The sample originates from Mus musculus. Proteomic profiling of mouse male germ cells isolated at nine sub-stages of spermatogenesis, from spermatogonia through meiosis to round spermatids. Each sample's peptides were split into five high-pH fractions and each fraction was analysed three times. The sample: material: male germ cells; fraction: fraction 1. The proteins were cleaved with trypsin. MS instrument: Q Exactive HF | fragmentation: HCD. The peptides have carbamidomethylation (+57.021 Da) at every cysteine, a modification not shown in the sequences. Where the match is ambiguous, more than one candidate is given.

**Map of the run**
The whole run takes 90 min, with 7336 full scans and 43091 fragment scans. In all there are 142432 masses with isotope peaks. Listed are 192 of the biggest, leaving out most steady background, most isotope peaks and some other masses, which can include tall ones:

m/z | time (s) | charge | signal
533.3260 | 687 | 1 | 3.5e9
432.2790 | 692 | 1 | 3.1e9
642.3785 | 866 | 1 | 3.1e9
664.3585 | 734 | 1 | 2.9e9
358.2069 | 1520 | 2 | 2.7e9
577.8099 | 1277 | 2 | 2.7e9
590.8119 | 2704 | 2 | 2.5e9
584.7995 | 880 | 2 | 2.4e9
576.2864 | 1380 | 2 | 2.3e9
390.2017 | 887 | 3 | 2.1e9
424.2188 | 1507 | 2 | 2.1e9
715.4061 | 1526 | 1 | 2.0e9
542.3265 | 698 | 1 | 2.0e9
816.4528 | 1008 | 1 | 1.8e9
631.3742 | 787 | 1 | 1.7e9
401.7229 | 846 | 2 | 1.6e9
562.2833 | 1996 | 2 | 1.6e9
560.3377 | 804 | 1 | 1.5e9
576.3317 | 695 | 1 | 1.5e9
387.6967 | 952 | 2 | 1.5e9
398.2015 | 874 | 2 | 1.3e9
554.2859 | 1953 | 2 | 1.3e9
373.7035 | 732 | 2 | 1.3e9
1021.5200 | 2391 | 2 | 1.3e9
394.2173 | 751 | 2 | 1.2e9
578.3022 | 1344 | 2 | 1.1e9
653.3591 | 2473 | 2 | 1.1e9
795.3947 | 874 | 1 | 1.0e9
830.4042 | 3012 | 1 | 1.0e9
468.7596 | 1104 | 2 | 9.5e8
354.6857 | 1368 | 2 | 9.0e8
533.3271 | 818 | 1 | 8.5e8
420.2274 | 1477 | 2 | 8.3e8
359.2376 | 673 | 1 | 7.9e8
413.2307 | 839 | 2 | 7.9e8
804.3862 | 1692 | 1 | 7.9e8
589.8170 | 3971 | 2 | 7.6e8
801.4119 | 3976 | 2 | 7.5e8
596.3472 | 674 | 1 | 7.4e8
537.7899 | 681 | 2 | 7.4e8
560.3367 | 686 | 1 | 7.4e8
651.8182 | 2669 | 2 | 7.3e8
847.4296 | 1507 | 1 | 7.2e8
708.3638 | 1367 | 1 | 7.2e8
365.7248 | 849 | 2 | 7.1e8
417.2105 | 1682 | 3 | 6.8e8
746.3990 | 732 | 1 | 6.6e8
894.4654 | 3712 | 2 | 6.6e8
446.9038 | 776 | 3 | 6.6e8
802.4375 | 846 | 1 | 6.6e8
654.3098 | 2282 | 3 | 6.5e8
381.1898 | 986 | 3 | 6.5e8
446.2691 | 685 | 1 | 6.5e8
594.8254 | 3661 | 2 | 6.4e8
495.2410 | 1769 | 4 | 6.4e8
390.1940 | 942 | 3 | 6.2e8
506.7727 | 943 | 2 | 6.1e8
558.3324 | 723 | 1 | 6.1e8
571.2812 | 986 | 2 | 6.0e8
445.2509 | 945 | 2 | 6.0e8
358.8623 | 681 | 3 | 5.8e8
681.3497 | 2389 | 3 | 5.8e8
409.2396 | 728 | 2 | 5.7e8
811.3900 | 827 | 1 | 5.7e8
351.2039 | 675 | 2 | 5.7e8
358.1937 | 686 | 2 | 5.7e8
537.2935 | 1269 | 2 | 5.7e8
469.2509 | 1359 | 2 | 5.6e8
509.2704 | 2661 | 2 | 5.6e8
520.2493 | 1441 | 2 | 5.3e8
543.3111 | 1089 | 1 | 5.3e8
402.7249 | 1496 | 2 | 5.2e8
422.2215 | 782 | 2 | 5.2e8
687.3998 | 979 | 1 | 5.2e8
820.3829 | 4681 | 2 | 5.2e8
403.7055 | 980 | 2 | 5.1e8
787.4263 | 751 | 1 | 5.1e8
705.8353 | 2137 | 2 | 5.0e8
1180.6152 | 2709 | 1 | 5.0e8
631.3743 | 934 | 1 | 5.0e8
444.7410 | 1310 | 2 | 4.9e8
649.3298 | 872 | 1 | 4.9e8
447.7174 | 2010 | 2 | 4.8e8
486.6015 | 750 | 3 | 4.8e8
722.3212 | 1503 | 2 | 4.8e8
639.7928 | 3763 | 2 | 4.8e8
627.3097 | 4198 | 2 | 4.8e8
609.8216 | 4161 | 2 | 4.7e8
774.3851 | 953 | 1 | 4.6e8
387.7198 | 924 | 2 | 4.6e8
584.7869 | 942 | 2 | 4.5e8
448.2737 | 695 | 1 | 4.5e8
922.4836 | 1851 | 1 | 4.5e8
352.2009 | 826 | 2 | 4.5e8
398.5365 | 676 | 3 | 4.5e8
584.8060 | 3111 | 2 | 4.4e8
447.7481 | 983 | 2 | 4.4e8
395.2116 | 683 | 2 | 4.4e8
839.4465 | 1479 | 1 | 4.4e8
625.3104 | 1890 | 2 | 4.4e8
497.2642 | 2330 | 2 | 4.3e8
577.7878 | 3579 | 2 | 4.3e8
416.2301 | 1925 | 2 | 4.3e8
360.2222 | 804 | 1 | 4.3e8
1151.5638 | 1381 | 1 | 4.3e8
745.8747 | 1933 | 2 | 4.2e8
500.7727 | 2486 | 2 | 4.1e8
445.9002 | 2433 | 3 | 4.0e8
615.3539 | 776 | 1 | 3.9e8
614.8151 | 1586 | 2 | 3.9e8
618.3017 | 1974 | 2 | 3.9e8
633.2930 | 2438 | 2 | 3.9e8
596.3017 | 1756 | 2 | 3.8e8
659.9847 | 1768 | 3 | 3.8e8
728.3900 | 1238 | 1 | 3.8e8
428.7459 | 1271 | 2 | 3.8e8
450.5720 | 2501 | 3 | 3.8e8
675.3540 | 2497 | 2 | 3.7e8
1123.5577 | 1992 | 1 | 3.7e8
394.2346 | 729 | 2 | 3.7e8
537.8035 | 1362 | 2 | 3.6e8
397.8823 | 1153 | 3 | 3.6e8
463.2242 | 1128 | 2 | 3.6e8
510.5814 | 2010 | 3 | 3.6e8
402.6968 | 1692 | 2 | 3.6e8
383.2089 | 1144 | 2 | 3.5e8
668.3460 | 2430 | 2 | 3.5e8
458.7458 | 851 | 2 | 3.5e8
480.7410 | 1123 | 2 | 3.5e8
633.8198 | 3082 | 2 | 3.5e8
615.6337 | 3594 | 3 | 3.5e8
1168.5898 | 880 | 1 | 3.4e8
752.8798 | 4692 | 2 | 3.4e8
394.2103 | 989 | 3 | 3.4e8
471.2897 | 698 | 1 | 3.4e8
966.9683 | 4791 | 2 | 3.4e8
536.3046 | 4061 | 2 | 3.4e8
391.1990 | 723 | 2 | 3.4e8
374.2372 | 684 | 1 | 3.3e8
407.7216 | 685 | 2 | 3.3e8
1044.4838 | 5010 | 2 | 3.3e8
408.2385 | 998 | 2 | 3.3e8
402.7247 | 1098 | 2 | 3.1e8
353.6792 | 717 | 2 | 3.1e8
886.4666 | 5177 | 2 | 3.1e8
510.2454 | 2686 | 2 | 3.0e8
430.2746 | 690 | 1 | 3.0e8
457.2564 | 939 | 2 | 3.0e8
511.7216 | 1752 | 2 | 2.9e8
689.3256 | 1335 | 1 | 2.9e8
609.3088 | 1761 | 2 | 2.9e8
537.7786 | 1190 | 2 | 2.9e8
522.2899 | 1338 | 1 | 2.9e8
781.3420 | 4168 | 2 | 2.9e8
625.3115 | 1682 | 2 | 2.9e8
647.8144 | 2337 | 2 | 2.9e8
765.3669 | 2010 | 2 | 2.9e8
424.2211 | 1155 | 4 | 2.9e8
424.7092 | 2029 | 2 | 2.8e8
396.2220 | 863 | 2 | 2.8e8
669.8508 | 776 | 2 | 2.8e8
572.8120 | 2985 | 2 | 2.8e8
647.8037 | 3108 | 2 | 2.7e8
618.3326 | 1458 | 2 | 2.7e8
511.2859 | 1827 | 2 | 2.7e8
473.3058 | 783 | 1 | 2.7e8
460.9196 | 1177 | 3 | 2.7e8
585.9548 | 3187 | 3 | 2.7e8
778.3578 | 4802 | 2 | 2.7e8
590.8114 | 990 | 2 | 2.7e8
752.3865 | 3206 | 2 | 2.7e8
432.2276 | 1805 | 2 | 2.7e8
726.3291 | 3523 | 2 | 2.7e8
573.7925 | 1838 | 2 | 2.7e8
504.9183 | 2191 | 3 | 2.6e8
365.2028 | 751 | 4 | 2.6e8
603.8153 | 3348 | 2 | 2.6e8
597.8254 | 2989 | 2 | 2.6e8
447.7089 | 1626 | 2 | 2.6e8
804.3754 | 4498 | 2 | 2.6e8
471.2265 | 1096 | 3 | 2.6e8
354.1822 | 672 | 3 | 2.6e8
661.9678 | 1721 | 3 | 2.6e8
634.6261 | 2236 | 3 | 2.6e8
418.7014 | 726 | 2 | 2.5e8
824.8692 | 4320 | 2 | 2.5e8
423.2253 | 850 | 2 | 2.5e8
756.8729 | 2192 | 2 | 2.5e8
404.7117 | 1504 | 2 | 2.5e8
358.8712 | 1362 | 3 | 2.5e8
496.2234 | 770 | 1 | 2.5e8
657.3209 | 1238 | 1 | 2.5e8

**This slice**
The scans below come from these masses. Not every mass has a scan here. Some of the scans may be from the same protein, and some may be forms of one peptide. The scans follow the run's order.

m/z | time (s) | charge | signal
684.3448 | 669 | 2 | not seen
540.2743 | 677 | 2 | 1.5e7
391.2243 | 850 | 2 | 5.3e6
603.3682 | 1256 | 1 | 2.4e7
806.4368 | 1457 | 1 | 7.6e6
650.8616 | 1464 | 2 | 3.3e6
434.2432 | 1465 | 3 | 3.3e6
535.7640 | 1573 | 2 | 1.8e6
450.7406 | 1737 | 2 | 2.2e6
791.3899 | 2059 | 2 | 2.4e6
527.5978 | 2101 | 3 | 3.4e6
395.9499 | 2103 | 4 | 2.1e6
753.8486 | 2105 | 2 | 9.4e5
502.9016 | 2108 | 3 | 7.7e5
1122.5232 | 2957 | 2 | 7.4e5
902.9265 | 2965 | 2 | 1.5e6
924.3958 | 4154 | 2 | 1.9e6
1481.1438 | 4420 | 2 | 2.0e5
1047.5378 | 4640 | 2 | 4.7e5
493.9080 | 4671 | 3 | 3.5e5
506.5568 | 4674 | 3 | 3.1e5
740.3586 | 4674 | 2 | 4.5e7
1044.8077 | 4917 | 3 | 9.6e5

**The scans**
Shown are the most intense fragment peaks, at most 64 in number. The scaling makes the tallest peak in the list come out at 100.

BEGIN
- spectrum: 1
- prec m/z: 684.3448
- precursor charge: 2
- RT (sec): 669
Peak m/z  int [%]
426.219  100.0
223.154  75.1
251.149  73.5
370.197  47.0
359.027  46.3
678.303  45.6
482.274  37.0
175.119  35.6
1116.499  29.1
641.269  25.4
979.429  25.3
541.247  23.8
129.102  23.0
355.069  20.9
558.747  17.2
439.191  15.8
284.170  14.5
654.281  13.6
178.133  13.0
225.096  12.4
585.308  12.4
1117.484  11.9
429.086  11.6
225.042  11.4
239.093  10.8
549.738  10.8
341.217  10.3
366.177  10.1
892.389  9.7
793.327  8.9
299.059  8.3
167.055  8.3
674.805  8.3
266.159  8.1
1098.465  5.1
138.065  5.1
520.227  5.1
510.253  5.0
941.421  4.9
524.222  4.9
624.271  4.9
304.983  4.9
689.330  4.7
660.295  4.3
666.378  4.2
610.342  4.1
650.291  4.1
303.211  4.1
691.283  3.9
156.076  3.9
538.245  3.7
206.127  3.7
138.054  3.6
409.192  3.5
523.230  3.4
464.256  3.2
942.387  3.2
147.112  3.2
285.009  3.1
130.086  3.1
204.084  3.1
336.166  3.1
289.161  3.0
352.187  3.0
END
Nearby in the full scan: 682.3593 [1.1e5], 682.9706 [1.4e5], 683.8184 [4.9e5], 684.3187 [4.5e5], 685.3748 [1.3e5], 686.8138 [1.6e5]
Peptide call: unknown

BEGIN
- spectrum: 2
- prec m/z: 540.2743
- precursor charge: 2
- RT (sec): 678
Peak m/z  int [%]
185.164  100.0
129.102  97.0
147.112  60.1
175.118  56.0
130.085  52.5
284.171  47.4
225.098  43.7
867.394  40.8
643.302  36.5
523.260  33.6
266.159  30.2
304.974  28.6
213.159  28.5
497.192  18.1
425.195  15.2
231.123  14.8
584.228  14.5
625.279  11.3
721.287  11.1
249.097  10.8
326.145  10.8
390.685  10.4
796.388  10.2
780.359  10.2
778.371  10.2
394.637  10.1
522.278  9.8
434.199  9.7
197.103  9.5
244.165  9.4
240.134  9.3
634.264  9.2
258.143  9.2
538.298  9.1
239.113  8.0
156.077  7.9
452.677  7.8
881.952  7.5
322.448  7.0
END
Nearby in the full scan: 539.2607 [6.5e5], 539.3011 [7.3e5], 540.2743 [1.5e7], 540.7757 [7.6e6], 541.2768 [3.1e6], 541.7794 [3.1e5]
Peptide call: VLSHTEEHK
Probability: 0.99
Peak labels: 185.164 -> a(2), 129.102 -> y(1)-H2O, 147.112 -> y(1), 130.085 -> y(1)-NH3, 284.171 -> y(2), 225.098 -> int(SH), 867.394 -> y(7), 643.302 -> y(5), 266.159 -> y(2)-H2O, 213.159 -> b(2), 425.195 -> y(7)-H2O(2+), 326.145 -> int(SHT), 390.685 -> y(6)(2+), 796.388 -> b(7), 780.359 -> y(6), 778.371 -> b(7)-H2O, 434.199 -> y(7)(2+), 197.103 -> int(SH-CO), 538.298 -> b(5), 239.113 -> int(HT)

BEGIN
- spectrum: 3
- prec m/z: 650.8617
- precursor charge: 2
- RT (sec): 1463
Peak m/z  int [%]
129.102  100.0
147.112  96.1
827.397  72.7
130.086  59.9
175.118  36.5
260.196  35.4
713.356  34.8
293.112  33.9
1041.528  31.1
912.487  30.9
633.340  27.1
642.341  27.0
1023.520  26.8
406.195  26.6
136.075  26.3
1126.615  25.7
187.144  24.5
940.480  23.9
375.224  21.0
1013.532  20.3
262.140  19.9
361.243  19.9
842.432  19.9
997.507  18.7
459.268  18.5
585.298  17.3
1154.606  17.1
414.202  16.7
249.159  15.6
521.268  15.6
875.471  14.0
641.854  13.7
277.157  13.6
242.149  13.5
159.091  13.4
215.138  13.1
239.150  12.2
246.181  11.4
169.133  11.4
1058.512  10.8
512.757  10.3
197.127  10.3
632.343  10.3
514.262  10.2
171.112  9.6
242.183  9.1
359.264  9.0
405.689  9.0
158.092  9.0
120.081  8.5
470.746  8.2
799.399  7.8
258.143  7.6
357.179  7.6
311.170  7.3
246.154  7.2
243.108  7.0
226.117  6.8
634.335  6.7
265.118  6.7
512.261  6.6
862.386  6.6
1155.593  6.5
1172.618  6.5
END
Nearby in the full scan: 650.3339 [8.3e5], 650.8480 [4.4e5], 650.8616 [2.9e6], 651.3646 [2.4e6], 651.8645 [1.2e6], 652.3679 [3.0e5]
Peptide call: VREEAQNLTLK
Probability: 0.99
Peak labels: 129.102 -> y(1)-H2O, 147.112 -> y(1), 827.397 -> b(7), 130.086 -> y(1)-NH3, 260.196 -> y(2), 713.356 -> b(6), 1041.528 -> b(9), 912.487 -> a(8), 1023.520 -> b(9)-H2O, 1126.615 -> a(10), 187.144 -> int(LT-CO), 940.480 -> b(8), 1013.532 -> a(9), 361.243 -> y(3), 585.298 -> b(5), 1154.606 -> b(10), 414.202 -> b(7)(2+), 521.268 -> b(9)(2+), 641.854 -> precursor-H2O(2+), 215.138 -> int(LT), 239.150 -> b(2)-NH3, 512.757 -> b(9)-NH3(2+), 197.127 -> int(LT-H2O), 514.262 -> b(4), 405.689 -> b(7)-NH3(2+), 470.746 -> b(8)(2+), 799.399 -> a(7), 357.179 -> b(6)(2+), 243.108 -> int(QN), 512.261 -> b(9)-H2O(2+)

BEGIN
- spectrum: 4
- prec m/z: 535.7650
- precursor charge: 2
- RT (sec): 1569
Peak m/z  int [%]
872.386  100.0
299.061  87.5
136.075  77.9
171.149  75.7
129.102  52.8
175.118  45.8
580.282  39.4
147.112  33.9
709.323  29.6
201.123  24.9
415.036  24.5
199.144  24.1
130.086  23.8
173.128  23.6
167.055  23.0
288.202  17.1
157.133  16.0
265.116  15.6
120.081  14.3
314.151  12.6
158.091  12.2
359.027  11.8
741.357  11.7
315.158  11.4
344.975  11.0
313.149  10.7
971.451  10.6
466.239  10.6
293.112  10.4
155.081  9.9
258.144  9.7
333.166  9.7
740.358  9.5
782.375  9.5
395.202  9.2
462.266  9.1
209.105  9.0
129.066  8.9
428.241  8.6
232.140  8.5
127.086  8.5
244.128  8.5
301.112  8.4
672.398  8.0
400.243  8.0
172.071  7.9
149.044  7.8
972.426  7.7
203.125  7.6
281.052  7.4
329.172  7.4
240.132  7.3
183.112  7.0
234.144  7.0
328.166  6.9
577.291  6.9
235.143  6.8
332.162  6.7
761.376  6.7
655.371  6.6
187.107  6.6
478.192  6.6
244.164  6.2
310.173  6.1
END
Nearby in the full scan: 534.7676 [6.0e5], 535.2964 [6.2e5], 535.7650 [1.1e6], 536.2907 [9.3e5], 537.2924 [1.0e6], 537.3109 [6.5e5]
Peptide call: VVYENAYGR
Probability: 0.99
Peak labels: 872.386 -> y(7), 136.075 -> imm. Y, 171.149 -> a(2), 175.118 -> y(1), 580.282 -> y(5), 709.323 -> y(6), 199.144 -> b(2), 158.091 -> y(1)-NH3, 971.451 -> y(8), 466.239 -> y(4), 395.202 -> y(3), 232.140 -> y(2), 478.192 -> int(YENA)

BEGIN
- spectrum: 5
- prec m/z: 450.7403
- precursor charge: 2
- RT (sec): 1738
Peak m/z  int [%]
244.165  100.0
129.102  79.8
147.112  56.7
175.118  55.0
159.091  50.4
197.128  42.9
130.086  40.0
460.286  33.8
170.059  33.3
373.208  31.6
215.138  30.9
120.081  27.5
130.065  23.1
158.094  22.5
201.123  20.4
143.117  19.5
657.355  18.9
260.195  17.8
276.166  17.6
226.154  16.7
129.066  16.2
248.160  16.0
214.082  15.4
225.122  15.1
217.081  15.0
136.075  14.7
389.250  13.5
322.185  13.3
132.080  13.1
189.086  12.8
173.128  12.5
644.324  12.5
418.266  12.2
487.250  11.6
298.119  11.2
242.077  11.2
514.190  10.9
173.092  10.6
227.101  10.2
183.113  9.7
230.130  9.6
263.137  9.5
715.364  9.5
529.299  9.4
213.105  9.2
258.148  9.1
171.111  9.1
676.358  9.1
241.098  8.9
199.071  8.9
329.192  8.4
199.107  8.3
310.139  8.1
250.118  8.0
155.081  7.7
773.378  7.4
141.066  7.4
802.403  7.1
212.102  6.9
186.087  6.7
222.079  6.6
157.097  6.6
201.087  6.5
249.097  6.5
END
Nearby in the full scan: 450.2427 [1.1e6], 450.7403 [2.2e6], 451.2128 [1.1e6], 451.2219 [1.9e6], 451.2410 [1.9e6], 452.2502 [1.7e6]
Peptide call: KEGNVEPK
Probability: 0.40
Alternative assignments: ATYFSALK, 0.05; something else, 0.55
Peak labels under the best match: 244.165 -> y(2), 129.102 -> y(1)-H2O, 147.112 -> y(1), 130.086 -> y(1)-NH3, 373.208 -> y(3), 226.154 -> y(2)-H2O, 258.148 -> b(2)

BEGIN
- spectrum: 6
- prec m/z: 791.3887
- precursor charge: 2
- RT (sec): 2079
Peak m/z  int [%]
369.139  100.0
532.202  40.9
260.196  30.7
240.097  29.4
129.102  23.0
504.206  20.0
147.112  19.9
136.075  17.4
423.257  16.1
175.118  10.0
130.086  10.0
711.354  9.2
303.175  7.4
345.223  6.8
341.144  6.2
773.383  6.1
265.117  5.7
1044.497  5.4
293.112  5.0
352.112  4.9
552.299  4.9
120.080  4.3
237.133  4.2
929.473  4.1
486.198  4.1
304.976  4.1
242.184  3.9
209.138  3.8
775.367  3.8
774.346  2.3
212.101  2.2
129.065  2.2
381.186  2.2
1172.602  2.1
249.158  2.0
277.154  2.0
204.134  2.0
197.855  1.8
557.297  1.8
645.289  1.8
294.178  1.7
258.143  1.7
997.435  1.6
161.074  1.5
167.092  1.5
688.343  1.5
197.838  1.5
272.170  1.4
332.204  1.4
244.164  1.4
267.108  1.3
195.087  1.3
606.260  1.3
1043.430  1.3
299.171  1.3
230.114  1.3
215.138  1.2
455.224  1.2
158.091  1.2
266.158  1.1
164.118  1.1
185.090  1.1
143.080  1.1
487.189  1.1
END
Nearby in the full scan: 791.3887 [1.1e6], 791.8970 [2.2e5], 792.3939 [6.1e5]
Peptide call: VDGHKDIQMPDGIR selected as M+1
Probability: 0.70
Alternative assignments: something else, 0.30
Peak labels: 175.118 -> y(1), 345.223 -> y(3), 1044.497 -> y(9), 929.473 -> y(8), 1172.602 -> y(10), 557.297 -> y(5), 688.343 -> y(6), 158.091 -> y(1)-NH3

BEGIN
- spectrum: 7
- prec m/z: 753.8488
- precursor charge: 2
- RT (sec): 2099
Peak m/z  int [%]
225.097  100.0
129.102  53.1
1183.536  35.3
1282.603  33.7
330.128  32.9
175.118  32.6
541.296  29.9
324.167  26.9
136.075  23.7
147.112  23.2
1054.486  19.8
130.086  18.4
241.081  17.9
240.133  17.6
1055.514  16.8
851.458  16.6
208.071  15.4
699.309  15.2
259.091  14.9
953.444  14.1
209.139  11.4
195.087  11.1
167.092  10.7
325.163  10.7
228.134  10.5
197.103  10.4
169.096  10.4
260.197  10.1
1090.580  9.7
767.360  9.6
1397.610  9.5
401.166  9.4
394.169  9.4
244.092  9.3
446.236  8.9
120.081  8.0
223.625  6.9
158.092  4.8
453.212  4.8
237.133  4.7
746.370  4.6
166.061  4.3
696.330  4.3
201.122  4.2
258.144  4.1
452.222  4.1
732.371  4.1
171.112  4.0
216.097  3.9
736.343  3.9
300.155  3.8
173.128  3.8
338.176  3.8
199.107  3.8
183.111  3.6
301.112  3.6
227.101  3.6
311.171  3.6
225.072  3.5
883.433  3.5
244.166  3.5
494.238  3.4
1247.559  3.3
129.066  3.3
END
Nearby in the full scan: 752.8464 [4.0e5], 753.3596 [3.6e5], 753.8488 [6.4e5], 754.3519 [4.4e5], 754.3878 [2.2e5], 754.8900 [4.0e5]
Peptide call: SHVETWAQETYR
Probability: 0.99
Peak labels: 225.097 -> b(2), 1183.536 -> y(9), 1282.603 -> y(10), 175.118 -> y(1), 324.167 -> b(3), 136.075 -> imm. Y, 1054.486 -> y(8), 953.444 -> y(7), 197.103 -> a(2), 767.360 -> y(6), 158.092 -> y(1)-NH3, 453.212 -> b(4), 696.330 -> y(5), 338.176 -> y(2)

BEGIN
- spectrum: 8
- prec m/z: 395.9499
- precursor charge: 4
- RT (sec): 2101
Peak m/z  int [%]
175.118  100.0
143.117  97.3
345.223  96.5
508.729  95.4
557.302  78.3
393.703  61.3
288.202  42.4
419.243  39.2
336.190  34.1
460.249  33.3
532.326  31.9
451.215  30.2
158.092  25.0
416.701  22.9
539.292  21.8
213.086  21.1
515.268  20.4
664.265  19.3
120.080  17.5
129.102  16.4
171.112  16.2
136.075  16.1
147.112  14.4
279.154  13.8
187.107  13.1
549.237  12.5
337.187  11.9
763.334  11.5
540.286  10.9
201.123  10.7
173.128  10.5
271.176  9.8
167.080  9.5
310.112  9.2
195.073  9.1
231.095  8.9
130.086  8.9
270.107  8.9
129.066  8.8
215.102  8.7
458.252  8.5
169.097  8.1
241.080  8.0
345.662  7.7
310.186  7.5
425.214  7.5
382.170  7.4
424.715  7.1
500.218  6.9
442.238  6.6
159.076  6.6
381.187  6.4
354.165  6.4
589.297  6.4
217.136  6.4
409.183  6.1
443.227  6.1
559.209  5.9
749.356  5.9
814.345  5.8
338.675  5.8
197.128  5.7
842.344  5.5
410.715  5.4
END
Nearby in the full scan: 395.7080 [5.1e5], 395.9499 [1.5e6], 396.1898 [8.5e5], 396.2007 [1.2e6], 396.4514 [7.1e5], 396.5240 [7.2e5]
Peptide call: VDGHKDIQMPDGIR
Probability: 0.99
Peak labels: 175.118 -> y(1), 345.223 -> y(3), 557.302 -> y(5), 288.202 -> y(2), 460.249 -> y(4), 158.092 -> y(1)-NH3, 539.292 -> y(5)-H2O, 279.154 -> y(5)(2+), 187.107 -> a(2), 271.176 -> y(2)-NH3, 310.112 -> int(DGH), 270.107 -> int(PDG), 215.102 -> b(2), 442.238 -> y(4)-H2O, 381.187 -> a(4), 409.183 -> b(4), 443.227 -> y(4)-NH3

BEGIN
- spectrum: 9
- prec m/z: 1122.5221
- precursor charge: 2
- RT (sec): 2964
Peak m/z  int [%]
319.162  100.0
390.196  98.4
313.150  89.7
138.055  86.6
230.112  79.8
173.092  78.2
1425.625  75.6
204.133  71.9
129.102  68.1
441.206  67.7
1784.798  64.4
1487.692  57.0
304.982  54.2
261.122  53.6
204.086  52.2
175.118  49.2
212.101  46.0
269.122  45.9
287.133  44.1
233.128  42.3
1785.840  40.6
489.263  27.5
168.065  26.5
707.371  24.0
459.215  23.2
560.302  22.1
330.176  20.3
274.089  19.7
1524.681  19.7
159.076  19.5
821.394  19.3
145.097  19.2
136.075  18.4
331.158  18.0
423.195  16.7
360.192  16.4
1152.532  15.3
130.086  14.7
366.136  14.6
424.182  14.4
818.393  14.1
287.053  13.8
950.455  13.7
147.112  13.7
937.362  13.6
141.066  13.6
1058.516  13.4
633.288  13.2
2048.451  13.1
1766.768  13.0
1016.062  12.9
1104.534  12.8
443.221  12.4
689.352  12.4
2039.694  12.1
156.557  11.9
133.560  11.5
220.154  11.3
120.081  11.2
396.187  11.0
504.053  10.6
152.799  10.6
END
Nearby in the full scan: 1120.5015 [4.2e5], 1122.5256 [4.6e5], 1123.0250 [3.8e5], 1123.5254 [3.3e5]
Peptide call: none found

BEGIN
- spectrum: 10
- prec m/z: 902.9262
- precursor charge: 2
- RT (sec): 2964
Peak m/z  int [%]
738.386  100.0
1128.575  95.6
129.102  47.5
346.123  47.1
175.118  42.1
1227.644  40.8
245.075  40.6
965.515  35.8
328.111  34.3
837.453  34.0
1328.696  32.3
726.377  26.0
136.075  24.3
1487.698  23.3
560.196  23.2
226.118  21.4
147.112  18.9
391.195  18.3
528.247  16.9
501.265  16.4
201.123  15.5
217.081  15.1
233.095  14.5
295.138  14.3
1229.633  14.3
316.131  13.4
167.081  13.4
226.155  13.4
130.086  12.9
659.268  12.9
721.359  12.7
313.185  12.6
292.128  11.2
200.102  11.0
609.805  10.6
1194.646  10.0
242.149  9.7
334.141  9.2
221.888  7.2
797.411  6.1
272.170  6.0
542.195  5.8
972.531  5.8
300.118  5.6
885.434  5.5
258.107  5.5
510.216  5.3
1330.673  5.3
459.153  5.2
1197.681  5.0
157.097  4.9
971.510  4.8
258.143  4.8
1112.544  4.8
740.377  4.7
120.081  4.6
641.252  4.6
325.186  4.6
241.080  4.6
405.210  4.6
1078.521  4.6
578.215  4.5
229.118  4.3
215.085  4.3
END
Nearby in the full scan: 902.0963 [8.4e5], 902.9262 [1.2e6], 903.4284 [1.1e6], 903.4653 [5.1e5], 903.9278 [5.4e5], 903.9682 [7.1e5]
Peptide call: DETMTVYQVPIHSER
Probability: 0.99
Peak labels: 738.386 -> y(6), 1128.575 -> y(9), 346.123 -> b(3), 175.118 -> y(1), 1227.644 -> y(10), 245.075 -> b(2), 965.515 -> y(8), 328.111 -> b(3)-H2O, 837.453 -> y(7), 1328.696 -> y(11), 136.075 -> imm. Y, 560.196 -> b(5)-H2O, 391.195 -> y(3), 528.247 -> y(4), 201.123 -> int(TV), 217.081 -> a(2), 233.095 -> int(TM), 316.131 -> int(TMT-H2O), 659.268 -> b(6)-H2O, 721.359 -> y(6)-NH3, 292.128 -> int(YQ), 334.141 -> int(TMT), 459.153 -> b(4)-H2O, 325.186 -> int(QVP), 578.215 -> b(5), 215.085 -> int(TM-H2O)

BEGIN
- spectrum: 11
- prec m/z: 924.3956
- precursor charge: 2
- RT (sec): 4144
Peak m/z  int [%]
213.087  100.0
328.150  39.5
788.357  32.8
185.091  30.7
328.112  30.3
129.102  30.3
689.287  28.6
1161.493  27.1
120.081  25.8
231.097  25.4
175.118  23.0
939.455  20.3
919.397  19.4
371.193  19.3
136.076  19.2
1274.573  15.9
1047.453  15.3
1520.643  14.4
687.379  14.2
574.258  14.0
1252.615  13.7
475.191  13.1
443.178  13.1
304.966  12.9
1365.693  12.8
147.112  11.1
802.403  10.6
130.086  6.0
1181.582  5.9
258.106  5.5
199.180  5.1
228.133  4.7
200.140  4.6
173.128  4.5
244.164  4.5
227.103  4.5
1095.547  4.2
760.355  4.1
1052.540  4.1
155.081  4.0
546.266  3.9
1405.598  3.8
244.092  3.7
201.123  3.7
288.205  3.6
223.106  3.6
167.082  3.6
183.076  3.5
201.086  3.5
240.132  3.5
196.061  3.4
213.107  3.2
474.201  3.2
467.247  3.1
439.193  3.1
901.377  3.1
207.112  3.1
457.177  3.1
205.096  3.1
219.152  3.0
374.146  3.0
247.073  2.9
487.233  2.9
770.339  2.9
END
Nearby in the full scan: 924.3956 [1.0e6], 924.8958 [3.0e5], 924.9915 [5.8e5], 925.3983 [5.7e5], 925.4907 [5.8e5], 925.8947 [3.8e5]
Peptide call: SYSHVDVMQNIMDPDP
Probability: 0.99
Peak labels: 213.087 -> y(2)-H2O, 328.150 -> y(3), 788.357 -> b(7), 328.112 -> int(DPD), 689.287 -> b(6), 1161.493 -> b(10), 231.097 -> y(2), 919.397 -> b(8), 136.076 -> imm. Y, 1274.573 -> b(11), 1047.453 -> b(9), 1520.643 -> b(13), 574.258 -> b(5), 475.191 -> b(4), 443.178 -> y(4), 228.133 -> int(NI), 200.140 -> int(NI-CO), 760.355 -> a(7), 546.266 -> a(5), 1405.598 -> b(12), 223.106 -> a(2), 474.201 -> int(DVMQ), 439.193 -> int(SHVD), 901.377 -> b(8)-H2O, 457.177 -> b(4)-H2O, 374.146 -> int(MQN), 247.073 -> int(MD), 487.233 -> int(MQNI), 770.339 -> b(7)-H2O

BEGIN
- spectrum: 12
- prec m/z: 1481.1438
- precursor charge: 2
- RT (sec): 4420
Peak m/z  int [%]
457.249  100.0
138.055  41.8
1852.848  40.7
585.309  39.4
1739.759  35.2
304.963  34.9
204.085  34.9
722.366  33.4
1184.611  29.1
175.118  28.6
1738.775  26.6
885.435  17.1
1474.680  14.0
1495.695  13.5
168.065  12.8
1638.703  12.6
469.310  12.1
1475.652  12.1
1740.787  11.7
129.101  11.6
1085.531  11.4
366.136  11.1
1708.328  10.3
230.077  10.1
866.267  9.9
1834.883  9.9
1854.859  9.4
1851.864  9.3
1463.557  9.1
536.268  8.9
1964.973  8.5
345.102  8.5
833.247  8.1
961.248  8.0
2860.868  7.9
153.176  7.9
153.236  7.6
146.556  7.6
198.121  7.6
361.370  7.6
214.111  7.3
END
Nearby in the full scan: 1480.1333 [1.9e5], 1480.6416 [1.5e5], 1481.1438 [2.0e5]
Peptide call: NDDYDNEEILTYEEMSLYHQPANR selected as M+2
Probability: 0.90
Peak labels: 457.249 -> y(4), 585.309 -> y(5), 722.366 -> y(6), 175.118 -> y(1), 1738.775 -> y(14), 885.435 -> y(7), 1474.680 -> y(12), 1085.531 -> y(9), 230.077 -> b(2), 866.267 -> b(7), 1851.864 -> y(15), 1964.973 -> y(16), 345.102 -> b(3)

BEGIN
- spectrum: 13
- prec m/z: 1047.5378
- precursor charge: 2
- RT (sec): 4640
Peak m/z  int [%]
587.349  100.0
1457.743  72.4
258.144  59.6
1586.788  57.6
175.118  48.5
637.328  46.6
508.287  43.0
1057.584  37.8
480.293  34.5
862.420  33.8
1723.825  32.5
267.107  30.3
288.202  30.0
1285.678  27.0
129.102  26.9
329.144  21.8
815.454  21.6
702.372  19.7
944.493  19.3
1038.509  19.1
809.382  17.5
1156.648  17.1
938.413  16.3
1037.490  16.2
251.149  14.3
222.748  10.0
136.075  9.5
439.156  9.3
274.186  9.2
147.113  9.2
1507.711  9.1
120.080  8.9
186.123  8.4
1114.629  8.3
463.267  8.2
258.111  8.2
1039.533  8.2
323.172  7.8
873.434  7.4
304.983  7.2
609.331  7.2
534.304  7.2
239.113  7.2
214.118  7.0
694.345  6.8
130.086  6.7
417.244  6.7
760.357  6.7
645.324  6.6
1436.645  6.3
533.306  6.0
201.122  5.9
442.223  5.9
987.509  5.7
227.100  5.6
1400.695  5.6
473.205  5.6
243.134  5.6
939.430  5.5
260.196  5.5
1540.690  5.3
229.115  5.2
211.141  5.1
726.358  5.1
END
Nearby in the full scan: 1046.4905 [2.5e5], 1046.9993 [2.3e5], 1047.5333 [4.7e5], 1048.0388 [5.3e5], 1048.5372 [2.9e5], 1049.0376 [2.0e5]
Peptide call: SGLLHEGDEVLEIN(+0.98)GIEIR
Probability: 0.99
Peak labels: 587.349 -> y(5), 1457.743 -> y(13), 258.144 -> b(3), 1586.788 -> y(14), 175.118 -> y(1), 637.328 -> b(6), 508.287 -> b(5), 1057.584 -> y(9), 480.293 -> a(5), 862.420 -> y(15)(2+), 1723.825 -> y(15), 267.107 -> int(HE), 288.202 -> y(2), 1285.678 -> y(11), 815.454 -> y(7), 702.372 -> y(6), 944.493 -> y(8), 809.382 -> b(8), 1156.648 -> y(10), 938.413 -> b(9), 1037.490 -> b(10), 251.149 -> int(LH), 439.156 -> int(HEGD), 1507.711 -> b(14), 609.331 -> a(6), 239.113 -> int(HE-CO), 694.345 -> b(7), 417.244 -> y(3), 201.122 -> int(EV-CO), 243.134 -> int(LE), 229.115 -> int(EV)

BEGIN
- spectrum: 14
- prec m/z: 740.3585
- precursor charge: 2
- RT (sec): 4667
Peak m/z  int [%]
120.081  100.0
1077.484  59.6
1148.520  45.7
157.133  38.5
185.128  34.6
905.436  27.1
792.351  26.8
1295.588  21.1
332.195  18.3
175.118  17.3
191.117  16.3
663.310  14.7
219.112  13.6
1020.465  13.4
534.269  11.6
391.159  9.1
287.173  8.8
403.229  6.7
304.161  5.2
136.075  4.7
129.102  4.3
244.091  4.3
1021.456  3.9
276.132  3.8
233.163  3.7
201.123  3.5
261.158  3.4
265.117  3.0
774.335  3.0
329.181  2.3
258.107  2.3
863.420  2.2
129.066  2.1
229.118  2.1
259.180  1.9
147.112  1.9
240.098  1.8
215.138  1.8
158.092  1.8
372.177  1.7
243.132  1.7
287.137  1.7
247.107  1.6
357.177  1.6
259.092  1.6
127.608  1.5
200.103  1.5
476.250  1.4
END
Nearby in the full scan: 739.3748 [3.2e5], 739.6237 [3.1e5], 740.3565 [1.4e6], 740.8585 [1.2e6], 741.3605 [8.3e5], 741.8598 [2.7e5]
Peptide call: ALFAGDIEEMVER
Probability: 0.99
Peak labels: 120.081 -> imm. F, 1077.484 -> b(10), 1148.520 -> y(10), 157.133 -> a(2), 185.128 -> b(2), 905.436 -> y(7), 792.351 -> y(6), 1295.588 -> y(11), 332.195 -> b(3), 175.118 -> y(1), 191.117 -> int(FA-CO), 663.310 -> y(5), 219.112 -> int(FA), 1020.465 -> y(8), 534.269 -> y(4), 391.159 -> int(FAGD), 403.229 -> b(4), 304.161 -> y(2), 244.091 -> int(AGD), 276.132 -> int(FAG), 233.163 -> int(LF-CO), 201.123 -> int(DI-CO), 261.158 -> int(LF), 774.335 -> y(6)-H2O, 129.066 -> int(AG), 229.118 -> int(DI), 215.138 -> int(IE-CO), 158.092 -> y(1)-NH3, 372.177 -> int(IEE), 243.132 -> int(IE), 287.137 -> y(2)-NH3, 357.177 -> int(AGDI), 259.092 -> int(EE)

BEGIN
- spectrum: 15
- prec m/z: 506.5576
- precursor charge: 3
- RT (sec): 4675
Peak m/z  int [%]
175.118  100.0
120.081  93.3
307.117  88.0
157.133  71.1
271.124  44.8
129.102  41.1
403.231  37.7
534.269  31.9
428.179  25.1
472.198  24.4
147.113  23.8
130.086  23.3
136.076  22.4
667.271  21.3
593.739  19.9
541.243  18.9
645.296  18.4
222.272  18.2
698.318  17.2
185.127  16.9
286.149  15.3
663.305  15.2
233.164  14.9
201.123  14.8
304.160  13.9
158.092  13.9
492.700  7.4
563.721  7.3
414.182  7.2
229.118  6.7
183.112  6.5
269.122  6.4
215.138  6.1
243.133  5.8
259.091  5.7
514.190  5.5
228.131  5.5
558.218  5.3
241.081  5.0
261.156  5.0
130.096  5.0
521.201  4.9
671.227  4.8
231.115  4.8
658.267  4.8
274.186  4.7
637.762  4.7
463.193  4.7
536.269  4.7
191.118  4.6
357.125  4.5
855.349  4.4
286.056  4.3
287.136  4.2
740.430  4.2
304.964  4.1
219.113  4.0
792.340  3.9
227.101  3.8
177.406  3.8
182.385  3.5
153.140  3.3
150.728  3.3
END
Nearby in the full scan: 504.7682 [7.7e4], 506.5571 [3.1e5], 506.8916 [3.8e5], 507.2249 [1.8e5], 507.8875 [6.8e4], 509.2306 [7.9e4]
Compared with scan 14, the neutral mass is about 37.95 Da heavier. The peaks in common include scan 14's b(2), b(4), y(1), y(2), y(4) and y(5).
Peptide call: ALFAGDIEEMVER, carrying a calcium ion in place of two protons (+37.947 Da) at an undetermined site
Probability: 0.90
Peak labels: 175.118 -> y(1), 120.081 -> imm. F, 157.133 -> a(2), 403.231 -> b(4), 534.269 -> y(4), 667.271 -> y(11)(2+), 593.739 -> y(10)(2+), 645.296 -> y(5)-H2O, 185.127 -> b(2), 286.149 -> y(2)-H2O, 663.305 -> y(5), 201.123 -> int(VE-CO), 304.160 -> y(2), 158.092 -> y(1)-NH3, 229.118 -> int(VE), 215.138 -> int(IE-CO), 243.133 -> int(IE), 259.091 -> int(EE), 558.218 -> y(9)(2+), 241.081 -> int(EE-H2O), 521.201 -> y(8)-NH3(2+), 231.115 -> int(MV), 658.267 -> y(11)-H2O(2+), 191.118 -> int(FA-CO), 855.349 -> b(8), 287.136 -> y(2)-NH3, 219.113 -> int(FA)

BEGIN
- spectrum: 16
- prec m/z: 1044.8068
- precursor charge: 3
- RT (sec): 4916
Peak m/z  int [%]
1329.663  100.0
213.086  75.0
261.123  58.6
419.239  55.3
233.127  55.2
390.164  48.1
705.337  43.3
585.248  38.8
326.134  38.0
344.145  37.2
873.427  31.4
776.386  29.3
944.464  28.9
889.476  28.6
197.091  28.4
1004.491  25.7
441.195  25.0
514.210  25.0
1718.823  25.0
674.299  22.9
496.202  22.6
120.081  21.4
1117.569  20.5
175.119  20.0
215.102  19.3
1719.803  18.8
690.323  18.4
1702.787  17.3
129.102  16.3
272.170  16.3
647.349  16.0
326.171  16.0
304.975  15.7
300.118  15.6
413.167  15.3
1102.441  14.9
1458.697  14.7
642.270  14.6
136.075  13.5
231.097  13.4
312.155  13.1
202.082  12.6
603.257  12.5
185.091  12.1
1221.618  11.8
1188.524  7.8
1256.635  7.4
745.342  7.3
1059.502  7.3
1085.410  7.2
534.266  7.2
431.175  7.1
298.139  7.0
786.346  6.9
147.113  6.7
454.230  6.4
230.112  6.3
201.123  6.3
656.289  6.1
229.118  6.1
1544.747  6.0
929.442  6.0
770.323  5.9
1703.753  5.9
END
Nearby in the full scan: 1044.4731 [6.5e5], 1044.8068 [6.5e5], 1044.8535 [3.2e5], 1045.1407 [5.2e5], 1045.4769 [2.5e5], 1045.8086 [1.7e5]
Peptide call: NSDPDIQSNMPDVPYEPDLDIEIDFPR selected as M+1
Probability: 0.99
Peak labels: 1329.663 -> y(11), 419.239 -> y(3), 390.164 -> int(PYE), 344.145 -> int(DLD), 776.386 -> y(6), 889.476 -> y(7), 1004.491 -> y(8), 441.195 -> int(DPDI), 1718.823 -> y(14), 120.081 -> imm. F, 1117.569 -> y(9), 175.119 -> y(1), 272.170 -> y(2), 647.349 -> y(5), 326.171 -> int(PDI), 300.118 -> int(SDP), 1102.441 -> b(10), 1458.697 -> y(12), 642.270 -> b(6), 136.075 -> imm. Y, 312.155 -> int(PDV), 202.082 -> b(2), 1085.410 -> b(10)-NH3, 534.266 -> y(4), 454.230 -> int(PDIQ), 770.323 -> b(7)

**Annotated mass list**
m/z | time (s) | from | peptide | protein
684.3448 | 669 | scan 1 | unassigned | -
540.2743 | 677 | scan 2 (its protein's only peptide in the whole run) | VLSHTEEHK | Hacd2 (rests on one peptide)
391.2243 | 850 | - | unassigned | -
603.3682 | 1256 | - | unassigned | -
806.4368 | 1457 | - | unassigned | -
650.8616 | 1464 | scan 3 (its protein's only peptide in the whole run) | VREEAQNLTLK | Clasp2 (or a close relative) (rests on one peptide)
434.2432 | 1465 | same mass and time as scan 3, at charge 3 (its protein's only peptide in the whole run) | VREEAQNLTLK | Clasp2 (or a close relative) (rests on one peptide)
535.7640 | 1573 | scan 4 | VVYENAYGR | Txnrd1
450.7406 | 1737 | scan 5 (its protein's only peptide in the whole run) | KEGNVEPK (only a guess) | Kcnc4, if the peptide is right (rests on one peptide)
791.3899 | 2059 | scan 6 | VDGHKDIQMPDGIR selected as M+1 (uncertain) | Dync1h1, if the peptide is right
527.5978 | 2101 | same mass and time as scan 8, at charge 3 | VDGHKDIQMPDGIR | Dync1h1
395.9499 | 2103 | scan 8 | VDGHKDIQMPDGIR | Dync1h1
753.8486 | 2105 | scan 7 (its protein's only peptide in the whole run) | SHVETWAQETYR | Brme1 (rests on one peptide)
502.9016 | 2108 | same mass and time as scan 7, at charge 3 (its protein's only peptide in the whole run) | SHVETWAQETYR | Brme1 (rests on one peptide)
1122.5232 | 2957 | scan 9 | unassigned | -
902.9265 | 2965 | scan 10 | DETMTVYQVPIHSER | Elac2
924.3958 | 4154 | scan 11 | SYSHVDVMQNIMDPDP | Mcat
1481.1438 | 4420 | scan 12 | NDDYDNEEILTYEEMSLYHQPANR selected as M+2 | Pals1
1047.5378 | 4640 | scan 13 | SGLLHEGDEVLEIN(+0.98)GIEIR | Pals1
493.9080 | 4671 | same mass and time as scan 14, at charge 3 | ALFAGDIEEMVER | Elac2
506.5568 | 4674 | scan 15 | ALFAGDIEEMVER + a calcium ion in place of two protons (+37.947 Da) (site open) | Elac2
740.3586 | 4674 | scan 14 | ALFAGDIEEMVER | Elac2
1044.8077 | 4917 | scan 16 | NSDPDIQSNMPDVPYEPDLDIEIDFPR selected as M+1 | Zmym2

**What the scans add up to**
- Scans 10, 14 and 15: 2 peptides of Zinc phosphodiesterase ELAC protein 2 (Elac2, Q80Y81). These scans cover residues 167-181 and 765-777 of its 831 residues.
- Scans 12 and 13: 2 peptides of Protein PALS1 (Pals1, Q9JLB2). These scans cover residues 292-310 and 455-478 of its 675 residues.